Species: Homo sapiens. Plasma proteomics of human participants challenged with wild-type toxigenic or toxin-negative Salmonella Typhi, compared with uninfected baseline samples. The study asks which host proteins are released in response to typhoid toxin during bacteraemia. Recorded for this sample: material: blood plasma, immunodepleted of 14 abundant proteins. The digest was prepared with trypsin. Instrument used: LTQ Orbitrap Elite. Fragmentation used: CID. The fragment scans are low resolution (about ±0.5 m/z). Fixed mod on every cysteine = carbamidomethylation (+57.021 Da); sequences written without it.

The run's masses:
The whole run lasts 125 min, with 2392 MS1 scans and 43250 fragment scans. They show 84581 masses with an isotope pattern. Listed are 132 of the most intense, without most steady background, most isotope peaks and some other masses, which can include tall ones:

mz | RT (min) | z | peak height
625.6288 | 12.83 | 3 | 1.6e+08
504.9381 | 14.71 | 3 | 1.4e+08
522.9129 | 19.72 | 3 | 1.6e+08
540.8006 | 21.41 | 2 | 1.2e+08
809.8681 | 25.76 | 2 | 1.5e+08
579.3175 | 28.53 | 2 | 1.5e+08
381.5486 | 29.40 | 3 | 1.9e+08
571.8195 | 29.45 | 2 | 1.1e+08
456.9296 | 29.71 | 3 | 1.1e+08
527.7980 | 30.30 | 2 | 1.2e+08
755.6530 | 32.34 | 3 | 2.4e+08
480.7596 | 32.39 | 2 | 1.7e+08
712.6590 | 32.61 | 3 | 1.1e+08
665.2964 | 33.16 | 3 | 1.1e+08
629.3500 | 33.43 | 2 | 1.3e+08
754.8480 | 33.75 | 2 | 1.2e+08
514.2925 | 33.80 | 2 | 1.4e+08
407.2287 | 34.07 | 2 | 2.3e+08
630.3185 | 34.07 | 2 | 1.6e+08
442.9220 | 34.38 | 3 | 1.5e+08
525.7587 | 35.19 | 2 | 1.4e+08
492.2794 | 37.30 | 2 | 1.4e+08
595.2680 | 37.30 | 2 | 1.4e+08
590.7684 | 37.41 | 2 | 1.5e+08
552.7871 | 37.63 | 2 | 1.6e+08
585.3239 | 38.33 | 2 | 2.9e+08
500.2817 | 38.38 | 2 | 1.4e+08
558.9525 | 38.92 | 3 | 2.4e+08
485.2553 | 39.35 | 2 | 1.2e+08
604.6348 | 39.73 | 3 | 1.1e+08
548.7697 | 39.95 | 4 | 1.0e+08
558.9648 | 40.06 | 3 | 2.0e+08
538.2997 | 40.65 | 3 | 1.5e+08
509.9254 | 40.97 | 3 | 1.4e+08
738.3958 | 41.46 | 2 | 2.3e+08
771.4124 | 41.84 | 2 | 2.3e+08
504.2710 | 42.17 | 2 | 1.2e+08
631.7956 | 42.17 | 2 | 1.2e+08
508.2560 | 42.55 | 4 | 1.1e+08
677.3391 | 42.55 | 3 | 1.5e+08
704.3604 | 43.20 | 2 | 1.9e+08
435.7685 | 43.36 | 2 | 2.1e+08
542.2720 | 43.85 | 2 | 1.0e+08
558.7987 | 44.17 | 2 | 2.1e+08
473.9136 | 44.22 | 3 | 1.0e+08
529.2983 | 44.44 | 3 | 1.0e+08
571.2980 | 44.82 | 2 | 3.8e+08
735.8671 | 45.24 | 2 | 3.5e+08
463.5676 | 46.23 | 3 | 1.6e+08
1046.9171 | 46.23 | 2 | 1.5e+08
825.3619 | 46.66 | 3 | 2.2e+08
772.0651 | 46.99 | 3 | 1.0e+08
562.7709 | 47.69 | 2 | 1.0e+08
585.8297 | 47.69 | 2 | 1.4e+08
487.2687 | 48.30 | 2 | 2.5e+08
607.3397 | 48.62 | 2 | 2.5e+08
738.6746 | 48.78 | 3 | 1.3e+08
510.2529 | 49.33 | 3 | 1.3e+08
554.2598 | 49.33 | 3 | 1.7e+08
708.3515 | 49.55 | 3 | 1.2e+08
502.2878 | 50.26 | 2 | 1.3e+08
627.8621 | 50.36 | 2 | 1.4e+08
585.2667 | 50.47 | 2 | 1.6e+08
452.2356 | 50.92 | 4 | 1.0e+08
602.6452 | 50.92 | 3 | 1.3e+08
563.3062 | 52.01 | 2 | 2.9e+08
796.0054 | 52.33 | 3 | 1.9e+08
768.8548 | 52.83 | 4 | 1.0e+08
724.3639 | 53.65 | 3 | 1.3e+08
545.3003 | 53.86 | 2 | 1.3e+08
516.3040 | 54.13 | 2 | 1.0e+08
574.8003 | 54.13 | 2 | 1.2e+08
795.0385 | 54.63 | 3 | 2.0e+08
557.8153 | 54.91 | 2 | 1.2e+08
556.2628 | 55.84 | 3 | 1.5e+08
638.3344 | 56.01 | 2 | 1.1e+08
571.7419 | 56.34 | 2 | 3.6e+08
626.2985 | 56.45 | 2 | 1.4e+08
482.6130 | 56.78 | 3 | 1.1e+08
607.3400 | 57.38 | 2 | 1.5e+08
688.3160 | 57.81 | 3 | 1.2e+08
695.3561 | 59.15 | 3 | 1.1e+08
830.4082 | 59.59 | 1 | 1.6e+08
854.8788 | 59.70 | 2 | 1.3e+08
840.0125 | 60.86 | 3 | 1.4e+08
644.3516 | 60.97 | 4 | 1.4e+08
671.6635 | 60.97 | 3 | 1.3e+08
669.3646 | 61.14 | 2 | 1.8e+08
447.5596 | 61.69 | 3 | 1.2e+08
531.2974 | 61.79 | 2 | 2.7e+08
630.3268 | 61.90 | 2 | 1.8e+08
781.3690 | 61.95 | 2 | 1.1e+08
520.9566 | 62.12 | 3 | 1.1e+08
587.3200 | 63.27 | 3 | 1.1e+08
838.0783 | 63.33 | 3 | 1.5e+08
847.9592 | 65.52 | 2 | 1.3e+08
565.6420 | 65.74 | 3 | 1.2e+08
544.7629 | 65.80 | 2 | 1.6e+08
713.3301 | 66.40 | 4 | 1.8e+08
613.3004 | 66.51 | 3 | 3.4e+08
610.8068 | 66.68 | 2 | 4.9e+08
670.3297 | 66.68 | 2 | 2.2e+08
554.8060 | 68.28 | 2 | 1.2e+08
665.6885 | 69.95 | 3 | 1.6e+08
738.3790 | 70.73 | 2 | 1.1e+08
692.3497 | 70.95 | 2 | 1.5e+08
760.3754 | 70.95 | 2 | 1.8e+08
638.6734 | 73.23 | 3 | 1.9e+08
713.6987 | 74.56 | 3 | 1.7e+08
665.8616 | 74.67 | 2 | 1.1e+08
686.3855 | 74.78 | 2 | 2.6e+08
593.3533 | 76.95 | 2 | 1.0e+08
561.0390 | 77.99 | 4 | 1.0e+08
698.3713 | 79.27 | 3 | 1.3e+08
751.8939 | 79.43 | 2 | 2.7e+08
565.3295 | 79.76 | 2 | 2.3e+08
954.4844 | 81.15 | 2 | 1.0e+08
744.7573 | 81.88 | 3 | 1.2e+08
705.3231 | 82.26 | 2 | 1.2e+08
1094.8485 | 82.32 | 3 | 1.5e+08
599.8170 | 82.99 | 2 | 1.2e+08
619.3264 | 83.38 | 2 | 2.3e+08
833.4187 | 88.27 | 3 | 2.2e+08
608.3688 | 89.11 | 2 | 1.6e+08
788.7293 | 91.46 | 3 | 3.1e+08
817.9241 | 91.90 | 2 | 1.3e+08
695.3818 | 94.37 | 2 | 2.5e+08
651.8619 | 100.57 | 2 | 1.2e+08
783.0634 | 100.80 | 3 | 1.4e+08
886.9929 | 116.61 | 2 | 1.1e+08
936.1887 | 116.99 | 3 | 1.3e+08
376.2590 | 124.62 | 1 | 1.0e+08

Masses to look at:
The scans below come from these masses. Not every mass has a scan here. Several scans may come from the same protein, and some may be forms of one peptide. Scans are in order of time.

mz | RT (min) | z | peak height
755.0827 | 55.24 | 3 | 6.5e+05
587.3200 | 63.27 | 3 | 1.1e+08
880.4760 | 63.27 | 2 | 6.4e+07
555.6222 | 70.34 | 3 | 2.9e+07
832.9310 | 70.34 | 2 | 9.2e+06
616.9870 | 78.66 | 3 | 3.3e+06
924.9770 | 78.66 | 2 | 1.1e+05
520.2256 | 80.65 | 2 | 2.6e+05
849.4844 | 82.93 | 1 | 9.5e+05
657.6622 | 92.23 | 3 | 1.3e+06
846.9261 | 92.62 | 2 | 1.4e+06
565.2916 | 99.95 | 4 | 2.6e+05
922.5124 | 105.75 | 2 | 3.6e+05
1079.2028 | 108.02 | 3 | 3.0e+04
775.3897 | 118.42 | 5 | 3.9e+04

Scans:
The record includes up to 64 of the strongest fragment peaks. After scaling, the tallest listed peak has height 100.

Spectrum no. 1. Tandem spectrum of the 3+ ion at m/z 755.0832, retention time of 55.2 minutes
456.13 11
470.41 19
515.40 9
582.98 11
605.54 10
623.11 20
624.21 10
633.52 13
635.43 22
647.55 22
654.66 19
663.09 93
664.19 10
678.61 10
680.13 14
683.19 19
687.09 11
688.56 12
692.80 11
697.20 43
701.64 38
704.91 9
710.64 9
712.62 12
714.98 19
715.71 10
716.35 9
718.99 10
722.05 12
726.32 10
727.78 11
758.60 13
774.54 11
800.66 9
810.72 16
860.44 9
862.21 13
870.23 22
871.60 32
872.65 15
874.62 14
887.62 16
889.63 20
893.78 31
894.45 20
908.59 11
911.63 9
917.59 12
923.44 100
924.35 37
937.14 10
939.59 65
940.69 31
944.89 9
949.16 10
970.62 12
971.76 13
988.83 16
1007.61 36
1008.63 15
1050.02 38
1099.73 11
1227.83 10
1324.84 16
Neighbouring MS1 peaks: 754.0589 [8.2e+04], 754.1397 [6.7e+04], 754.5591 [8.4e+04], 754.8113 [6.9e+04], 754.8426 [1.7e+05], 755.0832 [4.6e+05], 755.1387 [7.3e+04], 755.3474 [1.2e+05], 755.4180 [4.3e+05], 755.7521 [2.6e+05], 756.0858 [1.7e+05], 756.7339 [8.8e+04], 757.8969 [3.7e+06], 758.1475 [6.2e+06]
Interpreted peaks: 515.40 [y4] | 758.60 [y6] | 871.60 [y7] | 970.62 [y8] | 1099.73 [y9] | 1227.83 [y10] | 1324.84 [y11] | 663.09 [y11^2] | 944.89 [y16^2] | 1050.02 [y18^2] | 939.59 [b8] | 470.41 [b8^2] | 582.98 [b10^2] | 647.55 [b11^2] | 697.20 [b12^2] | 810.72 [b14^2] | 988.83 [b17^2] | 872.65 [y7 M+1] | 940.69 [b8 M+1]
Candidate peptides:
- [+27.9949]-HPIKHQGLPQEVLNENLLR (0.80)
- something else (0.20)

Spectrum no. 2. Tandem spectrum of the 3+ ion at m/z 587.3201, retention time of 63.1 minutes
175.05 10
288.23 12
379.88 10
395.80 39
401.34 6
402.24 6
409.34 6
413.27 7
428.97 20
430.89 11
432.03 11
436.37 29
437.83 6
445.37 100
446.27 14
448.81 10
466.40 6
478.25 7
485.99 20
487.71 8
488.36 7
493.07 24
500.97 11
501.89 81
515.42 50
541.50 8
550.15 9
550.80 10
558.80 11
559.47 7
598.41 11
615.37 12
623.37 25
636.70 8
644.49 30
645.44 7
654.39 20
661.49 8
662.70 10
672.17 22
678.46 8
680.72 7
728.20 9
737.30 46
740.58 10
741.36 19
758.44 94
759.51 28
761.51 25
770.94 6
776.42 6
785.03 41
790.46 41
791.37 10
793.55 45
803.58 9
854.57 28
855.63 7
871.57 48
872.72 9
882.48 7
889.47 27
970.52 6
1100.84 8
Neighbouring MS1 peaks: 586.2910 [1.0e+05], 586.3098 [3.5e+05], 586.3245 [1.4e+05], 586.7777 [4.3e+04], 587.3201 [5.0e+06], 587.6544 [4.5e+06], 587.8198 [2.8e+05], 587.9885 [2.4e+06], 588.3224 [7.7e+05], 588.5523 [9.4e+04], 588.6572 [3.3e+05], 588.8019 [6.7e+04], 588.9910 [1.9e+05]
Interpreted peaks: 175.05 [y1] | 288.23 [y2] | 401.34 [y3] | 515.42 [y4] | 644.49 [y5] | 758.44 [y6] | 379.88 [y6^2] | 871.57 [y7] | 970.52 [y8] | 485.99 [y8^2] | 661.49 [b6] | 790.46 [b7] | 395.80 [b7^2] | 889.47 [b8] | 445.37 [b8^2] | 501.89 [b9^2] | 558.80 [b10^2] | 623.37 [b11^2] | 737.30 [b13^2] | 793.55 [b14^2] | 741.36 [y6-NH3] | 854.57 [y7-NH3] | 541.50 [y9-H2O^2] | 493.07 [b9-H2O^2] | 645.44 [y5 M+1] | 759.51 [y6 M+1] | 791.37 [b7 M+1] | 855.63 [y7-NH3 M+1] | 872.72 [y7 M+1]
Candidate peptides:
- HQGLPQEVLNENLLR (0.99)

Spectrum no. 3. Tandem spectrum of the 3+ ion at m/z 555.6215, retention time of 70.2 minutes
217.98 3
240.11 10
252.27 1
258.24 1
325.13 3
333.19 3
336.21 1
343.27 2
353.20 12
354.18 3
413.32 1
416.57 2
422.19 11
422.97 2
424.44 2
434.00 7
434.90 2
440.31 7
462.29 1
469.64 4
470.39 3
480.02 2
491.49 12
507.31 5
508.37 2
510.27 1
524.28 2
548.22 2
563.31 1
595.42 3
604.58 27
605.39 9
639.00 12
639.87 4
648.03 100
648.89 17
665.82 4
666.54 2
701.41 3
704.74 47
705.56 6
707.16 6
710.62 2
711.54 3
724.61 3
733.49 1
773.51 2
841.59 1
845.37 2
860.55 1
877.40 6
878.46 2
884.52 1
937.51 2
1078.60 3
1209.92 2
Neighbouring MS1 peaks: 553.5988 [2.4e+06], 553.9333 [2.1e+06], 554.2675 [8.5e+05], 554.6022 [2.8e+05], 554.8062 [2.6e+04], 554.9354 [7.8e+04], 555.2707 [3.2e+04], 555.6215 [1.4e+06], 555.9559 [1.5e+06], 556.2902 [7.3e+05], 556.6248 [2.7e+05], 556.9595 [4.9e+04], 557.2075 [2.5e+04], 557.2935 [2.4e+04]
Interpreted peaks: 217.98 [y2] | 333.19 [y3] | 434.00 [y7^2] | 491.49 [y8^2] | 604.58 [y10^2] | 648.03 [y11^2] | 704.74 [y12^2] | 724.61 [b12^2] | 595.42 [y10-H2O^2] | 639.00 [y11-H2O^2] | 240.11 [b2-H2O] | 353.20 [b3-H2O] | 440.31 [b4-H2O] | 937.51 [b8-H2O]
Candidate peptides:
- EQLSLLDRFTEDAK (0.99)

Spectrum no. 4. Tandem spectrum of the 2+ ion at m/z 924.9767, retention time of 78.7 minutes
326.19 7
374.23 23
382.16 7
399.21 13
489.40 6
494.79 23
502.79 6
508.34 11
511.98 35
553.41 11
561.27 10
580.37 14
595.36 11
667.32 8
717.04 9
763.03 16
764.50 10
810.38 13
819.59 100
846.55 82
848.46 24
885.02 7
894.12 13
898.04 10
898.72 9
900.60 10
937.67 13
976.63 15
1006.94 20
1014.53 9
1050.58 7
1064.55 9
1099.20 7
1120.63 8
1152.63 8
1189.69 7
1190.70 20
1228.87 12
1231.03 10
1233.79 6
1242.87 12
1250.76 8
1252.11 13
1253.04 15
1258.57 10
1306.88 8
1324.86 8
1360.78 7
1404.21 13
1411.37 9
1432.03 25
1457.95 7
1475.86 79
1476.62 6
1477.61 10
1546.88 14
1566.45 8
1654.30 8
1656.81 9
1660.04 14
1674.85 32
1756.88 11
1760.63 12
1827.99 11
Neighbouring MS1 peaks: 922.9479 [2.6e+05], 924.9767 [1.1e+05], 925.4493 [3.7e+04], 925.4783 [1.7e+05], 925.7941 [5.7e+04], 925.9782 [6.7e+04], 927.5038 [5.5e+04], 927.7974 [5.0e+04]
Interpreted peaks: 374.23 [y3] | 489.40 [y4] | 511.98 [y8^2] | 1250.76 [y10] | 846.55 [y14^2] | 399.21 [b3] | 1360.78 [b11] | 1475.86 [b12] | 1674.85 [b14] | 848.46 [y7-H2O] | 502.79 [y8-H2O^2] | 1120.63 [y9-NH3] | 1233.79 [y10-NH3] | 717.04 [y12-H2O^2] | 382.16 [b3-NH3] | 810.38 [b7-NH3] | 1656.81 [b14-H2O] | 1546.88 [y13-NH3 or b13]
Candidate peptides:
- [+27.9949]-EQLSLLDRFTEDAKR (0.85)
- something else (0.15)

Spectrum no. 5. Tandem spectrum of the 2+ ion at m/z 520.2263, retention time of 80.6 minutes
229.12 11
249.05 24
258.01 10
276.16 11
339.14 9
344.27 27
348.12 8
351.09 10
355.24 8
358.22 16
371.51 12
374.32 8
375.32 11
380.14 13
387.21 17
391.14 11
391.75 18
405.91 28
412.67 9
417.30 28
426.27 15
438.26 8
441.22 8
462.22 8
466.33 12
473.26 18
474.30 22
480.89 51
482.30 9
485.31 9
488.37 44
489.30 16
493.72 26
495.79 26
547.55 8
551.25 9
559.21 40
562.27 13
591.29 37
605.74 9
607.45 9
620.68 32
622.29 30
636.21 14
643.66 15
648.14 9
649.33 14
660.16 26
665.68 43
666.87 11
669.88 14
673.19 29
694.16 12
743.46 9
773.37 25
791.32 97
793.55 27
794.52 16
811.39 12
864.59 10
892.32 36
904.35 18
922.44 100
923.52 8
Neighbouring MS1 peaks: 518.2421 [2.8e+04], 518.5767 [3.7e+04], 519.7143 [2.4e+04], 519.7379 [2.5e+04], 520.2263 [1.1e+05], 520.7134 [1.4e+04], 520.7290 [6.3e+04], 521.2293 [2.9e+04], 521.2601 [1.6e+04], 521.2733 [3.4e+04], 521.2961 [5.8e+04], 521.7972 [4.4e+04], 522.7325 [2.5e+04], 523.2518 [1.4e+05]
Interpreted peaks: 249.05 [y2] | 380.14 [y3] | 480.89 [y4] | 811.39 [y7] | 229.12 [b2] | 344.27 [b3] | 559.21 [b5] | 660.16 [b6] | 791.32 [b7] | 922.44 [b8] | 773.37 [b7-H2O] | 904.35 [b8-H2O] | 923.52 [b8 M+1]
Candidate peptides:
- DLDSQTMMV (0.99)

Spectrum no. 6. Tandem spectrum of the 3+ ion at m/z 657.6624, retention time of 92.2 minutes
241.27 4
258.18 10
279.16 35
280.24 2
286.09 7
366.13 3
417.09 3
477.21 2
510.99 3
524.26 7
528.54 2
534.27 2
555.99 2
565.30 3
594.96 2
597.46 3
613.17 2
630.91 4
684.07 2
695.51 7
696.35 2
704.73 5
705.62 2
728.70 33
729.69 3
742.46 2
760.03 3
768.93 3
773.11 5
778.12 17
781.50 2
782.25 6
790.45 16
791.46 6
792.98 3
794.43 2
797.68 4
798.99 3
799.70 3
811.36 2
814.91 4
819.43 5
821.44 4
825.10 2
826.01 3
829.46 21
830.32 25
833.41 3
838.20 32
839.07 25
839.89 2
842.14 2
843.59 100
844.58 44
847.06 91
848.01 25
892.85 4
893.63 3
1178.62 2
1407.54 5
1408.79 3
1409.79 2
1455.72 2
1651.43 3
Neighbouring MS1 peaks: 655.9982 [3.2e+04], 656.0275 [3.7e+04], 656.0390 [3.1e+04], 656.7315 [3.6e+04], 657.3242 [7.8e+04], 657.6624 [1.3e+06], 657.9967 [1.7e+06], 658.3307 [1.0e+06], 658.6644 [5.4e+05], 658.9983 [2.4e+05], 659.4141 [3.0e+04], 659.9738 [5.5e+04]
Interpreted peaks: 279.16 [y2] | 1455.72 [y12] | 728.70 [y12^2] | 778.12 [y13^2] | 843.59 [y14^2] | 892.85 [y15^2] | 286.09 [b2] | 417.09 [b3] | 613.17 [b5] | 790.45 [b13^2] | 847.06 [b14^2] | 768.93 [y13-H2O^2] | 742.46 [b6-H2O] | 781.50 [b13-H2O^2] | 838.20 [b14-H2O^2] | 258.18 [a2]
Candidate peptides:
- WVMVPM[+15.9949]MSLHHLTIPY (0.60)
- WVMVPMM[+15.9949]SLHHLTIPY (0.30)
Too few site-determining ions to place the modification firmly.

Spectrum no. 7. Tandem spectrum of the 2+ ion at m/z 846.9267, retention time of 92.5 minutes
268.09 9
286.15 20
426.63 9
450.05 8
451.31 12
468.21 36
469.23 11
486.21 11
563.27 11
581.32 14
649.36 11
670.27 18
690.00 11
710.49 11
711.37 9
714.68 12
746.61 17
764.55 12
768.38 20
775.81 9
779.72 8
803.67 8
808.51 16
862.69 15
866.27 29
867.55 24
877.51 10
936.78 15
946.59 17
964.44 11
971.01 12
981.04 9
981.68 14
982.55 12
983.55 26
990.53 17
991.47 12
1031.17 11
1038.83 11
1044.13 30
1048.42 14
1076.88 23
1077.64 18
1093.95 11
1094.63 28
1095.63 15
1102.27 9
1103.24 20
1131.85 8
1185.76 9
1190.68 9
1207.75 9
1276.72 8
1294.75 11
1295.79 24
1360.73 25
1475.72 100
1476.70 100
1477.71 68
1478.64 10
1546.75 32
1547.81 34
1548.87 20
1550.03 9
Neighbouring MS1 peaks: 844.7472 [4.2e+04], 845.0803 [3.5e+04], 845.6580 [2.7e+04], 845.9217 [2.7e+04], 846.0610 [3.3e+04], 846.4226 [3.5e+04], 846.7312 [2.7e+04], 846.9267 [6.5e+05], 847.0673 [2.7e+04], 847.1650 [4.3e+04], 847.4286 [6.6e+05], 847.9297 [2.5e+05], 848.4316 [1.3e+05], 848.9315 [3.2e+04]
Compared with scan 4, the neutral mass is about 156.10 Da lighter. Shared peaks include that scan's b11 and b12. Shifted by that mass, divided by the ion's charge: scan 4's y10 to 1094.63 (y9 here), y14^2 to 768.38 (y13^2 here).
Interpreted peaks: 563.27 [y5] | 710.49 [y6] | 1094.63 [y9] | 1207.75 [y10] | 1294.75 [y11] | 768.38 [y13^2] | 286.15 [b2] | 486.21 [b4] | 983.55 [b8] | 1360.73 [b11] | 1475.72 [b12] | 1546.75 [b13] | 964.44 [y8-NH3] | 1190.68 [y10-NH3] | 1276.72 [y11-H2O] | 268.09 [b2-H2O] | 468.21 [b4-H2O] | 581.32 [b5-H2O] | 1095.63 [y9 M+1] | 1476.70 [b12 M+1] | 1547.81 [b13 M+1]
Candidate peptides:
- [+27.9949]-EQLSLLDRFTEDAK (0.85)
- something else (0.15)

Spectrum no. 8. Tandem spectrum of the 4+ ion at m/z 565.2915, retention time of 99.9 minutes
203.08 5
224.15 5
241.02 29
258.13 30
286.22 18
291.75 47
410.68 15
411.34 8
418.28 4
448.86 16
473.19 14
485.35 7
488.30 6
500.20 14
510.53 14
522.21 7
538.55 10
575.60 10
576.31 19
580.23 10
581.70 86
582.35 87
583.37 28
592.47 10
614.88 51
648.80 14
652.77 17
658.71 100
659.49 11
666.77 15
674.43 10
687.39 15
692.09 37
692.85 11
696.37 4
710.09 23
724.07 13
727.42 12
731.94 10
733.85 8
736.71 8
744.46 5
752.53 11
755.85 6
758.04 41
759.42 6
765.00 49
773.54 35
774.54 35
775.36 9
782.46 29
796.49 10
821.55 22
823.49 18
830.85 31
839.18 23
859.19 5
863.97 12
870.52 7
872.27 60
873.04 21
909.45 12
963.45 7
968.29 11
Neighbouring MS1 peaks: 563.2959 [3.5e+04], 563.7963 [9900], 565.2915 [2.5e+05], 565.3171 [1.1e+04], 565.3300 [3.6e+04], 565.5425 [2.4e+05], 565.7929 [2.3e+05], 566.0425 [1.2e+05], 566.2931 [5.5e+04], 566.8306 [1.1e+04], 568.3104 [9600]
Interpreted peaks: 485.35 [y3] | 582.35 [y4] | 291.75 [y4^2] | 796.49 [y6] | 909.45 [y7] | 592.47 [y9^2] | 648.80 [y10^2] | 758.04 [y12^2] | 823.49 [y13^2] | 872.27 [y14^2] | 581.70 [y14^3] | 614.88 [y15^3] | 658.71 [y16^3] | 286.22 [b2] | 744.46 [b6] | 538.55 [b9^2] | 731.94 [b12^2] | 782.46 [b13^2] | 522.21 [b13^3] | 839.18 [b14^2] | 773.54 [b13-H2O^2] | 258.13 [a2] | 583.37 [y4 M+1]
Candidate peptides:
- WVMVPMMSLHHLTIPYFR (0.99)

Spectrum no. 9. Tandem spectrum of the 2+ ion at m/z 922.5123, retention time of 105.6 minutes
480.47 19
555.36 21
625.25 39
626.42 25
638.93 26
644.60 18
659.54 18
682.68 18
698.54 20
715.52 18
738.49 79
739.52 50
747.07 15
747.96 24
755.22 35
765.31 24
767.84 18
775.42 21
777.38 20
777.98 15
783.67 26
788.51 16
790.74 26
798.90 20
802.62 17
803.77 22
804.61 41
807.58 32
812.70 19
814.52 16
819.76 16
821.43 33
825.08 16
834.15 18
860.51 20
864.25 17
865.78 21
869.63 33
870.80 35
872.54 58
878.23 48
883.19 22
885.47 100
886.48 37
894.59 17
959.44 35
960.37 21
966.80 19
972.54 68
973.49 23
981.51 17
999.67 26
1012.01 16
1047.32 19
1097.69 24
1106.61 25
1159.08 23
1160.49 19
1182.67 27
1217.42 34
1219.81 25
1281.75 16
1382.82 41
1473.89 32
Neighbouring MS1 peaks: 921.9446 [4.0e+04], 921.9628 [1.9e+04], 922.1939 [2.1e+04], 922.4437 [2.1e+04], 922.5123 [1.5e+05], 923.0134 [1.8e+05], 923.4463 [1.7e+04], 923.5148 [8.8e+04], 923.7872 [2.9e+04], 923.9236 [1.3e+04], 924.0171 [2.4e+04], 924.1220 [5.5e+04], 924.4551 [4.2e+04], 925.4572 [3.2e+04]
Interpreted peaks: 775.42 [y8] | 872.54 [y9] | 959.44 [y10] | 1106.61 [y11] | 1219.81 [y12] | 625.25 [b6] | 738.49 [b7] | 885.47 [b8] | 972.54 [b9] | 1182.67 [b11] | 1382.82 [b13] | 821.43 [b16^2] | 878.23 [b17^2 or y17-H2O^2] | 739.52 [b7 M+1] | 886.48 [b8 M+1] | 960.37 [y10 M+1] | 973.49 [b9 M+1]
Candidate peptides:
- APDKNVIFSPLSISTALA (0.99)

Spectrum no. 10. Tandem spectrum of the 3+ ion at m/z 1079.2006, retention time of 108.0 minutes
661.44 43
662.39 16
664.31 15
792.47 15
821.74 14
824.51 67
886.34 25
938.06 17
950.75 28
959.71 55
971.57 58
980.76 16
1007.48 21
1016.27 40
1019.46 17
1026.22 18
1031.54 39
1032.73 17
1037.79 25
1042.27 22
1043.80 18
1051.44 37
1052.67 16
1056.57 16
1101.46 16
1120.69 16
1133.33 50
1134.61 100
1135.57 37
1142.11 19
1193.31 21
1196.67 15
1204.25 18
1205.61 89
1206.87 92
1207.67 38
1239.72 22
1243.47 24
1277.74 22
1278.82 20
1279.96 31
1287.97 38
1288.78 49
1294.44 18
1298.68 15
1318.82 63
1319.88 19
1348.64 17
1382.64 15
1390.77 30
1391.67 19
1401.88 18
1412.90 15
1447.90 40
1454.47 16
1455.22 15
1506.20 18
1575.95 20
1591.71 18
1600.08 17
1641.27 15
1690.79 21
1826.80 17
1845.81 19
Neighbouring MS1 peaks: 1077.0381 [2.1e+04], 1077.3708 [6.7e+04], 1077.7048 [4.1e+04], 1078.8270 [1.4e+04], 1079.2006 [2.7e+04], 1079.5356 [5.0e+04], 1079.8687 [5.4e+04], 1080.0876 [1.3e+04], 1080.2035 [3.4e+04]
Interpreted peaks: 661.44 [y5] | 824.51 [y6] | 971.57 [y7] | 1134.61 [y8] | 1205.61 [y9] | 1318.82 [y10] | 1575.95 [y12] | 1277.74 [b11] | 1390.77 [b12] | 959.71 [b17^2] | 1016.27 [b18^2] | 1051.44 [b19^2] | 1133.33 [b20^2] | 1206.87 [b21^2] | 1287.97 [b22^2] | 1031.54 [b9-H2O] | 950.75 [b17-H2O^2] | 1447.90 [y11 or b13] | 662.39 [y5 M+1] | 1032.73 [b9-H2O M+1] | 1135.57 [y8 M+1] | 1278.82 [b11 M+1] | 1319.88 [y10 M+1] | 1391.67 [b12 M+1]
Candidate peptides:
- EGIHAQQK[+27.9949]EPMIGVNQELAYFYPELFR (0.30)
- [+27.9949]-EGIHAQQKEPMIGVNQELAYFYPELFR (0.25)
- something else (0.45)
Too few site-determining ions to place the modification firmly.

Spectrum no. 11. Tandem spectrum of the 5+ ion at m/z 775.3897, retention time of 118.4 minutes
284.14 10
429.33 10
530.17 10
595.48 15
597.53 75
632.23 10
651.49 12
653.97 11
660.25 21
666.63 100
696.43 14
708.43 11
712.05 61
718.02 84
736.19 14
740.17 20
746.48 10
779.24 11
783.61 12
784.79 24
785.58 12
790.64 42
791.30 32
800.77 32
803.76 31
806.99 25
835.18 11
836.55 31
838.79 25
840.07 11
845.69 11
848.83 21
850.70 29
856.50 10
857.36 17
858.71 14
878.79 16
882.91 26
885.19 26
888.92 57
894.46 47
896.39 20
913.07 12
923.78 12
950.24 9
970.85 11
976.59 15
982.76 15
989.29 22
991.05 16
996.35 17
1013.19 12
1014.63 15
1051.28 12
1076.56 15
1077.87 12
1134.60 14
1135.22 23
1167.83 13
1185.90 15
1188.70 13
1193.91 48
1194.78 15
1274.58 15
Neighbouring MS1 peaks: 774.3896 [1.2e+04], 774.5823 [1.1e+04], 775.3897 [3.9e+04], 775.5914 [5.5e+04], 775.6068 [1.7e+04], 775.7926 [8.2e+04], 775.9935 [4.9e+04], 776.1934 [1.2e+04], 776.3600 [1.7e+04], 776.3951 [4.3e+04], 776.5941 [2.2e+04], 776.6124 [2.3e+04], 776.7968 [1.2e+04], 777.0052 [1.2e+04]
Interpreted peaks: -
Candidate peptides: unidentified

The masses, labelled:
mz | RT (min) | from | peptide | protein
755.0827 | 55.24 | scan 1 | [+27.9949]-HPIKHQGLPQEVLNENLLR (uncertain) | CSN1S1 of Bos taurus, a contaminant, if the peptide is right
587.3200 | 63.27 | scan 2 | HQGLPQEVLNENLLR | CSN1S1 of Bos taurus, a contaminant
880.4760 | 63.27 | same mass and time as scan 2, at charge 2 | HQGLPQEVLNENLLR | CSN1S1 of Bos taurus, a contaminant
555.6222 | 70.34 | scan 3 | EQLSLLDRFTEDAK | SERPINA3
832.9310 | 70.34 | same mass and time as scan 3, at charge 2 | EQLSLLDRFTEDAK | SERPINA3
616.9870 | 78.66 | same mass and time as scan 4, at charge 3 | [+27.9949]-EQLSLLDRFTEDAKR | SERPINA3
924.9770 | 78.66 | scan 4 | [+27.9949]-EQLSLLDRFTEDAKR | SERPINA3
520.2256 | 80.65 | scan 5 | DLDSQTMMV | SERPINA3
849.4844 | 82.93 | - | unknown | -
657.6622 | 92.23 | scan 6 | WVMVPM[+15.9949]MSLHHLTIPY (site uncertain) | SERPINA3
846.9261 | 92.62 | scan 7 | [+27.9949]-EQLSLLDRFTEDAK | SERPINA3
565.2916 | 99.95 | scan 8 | WVMVPMMSLHHLTIPYFR | SERPINA3
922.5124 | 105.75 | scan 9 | APDKNVIFSPLSISTALA | SERPINA3
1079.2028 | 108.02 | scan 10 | EGIHAQQK[+27.9949]EPMIGVNQELAYFYPELFR (only a guess) | CSN1S1 of Bos taurus, a contaminant, if the peptide is right
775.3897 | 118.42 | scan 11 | unknown | -

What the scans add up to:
- Scans 3, 4, 5, 6, 7, 8 and 9: 6 peptides of Alpha-1-antichymotrypsin (SERPINA3, P01011). These scans cover residues 68-85, 145-159, 198-206 and 238-255 of its 423 residues.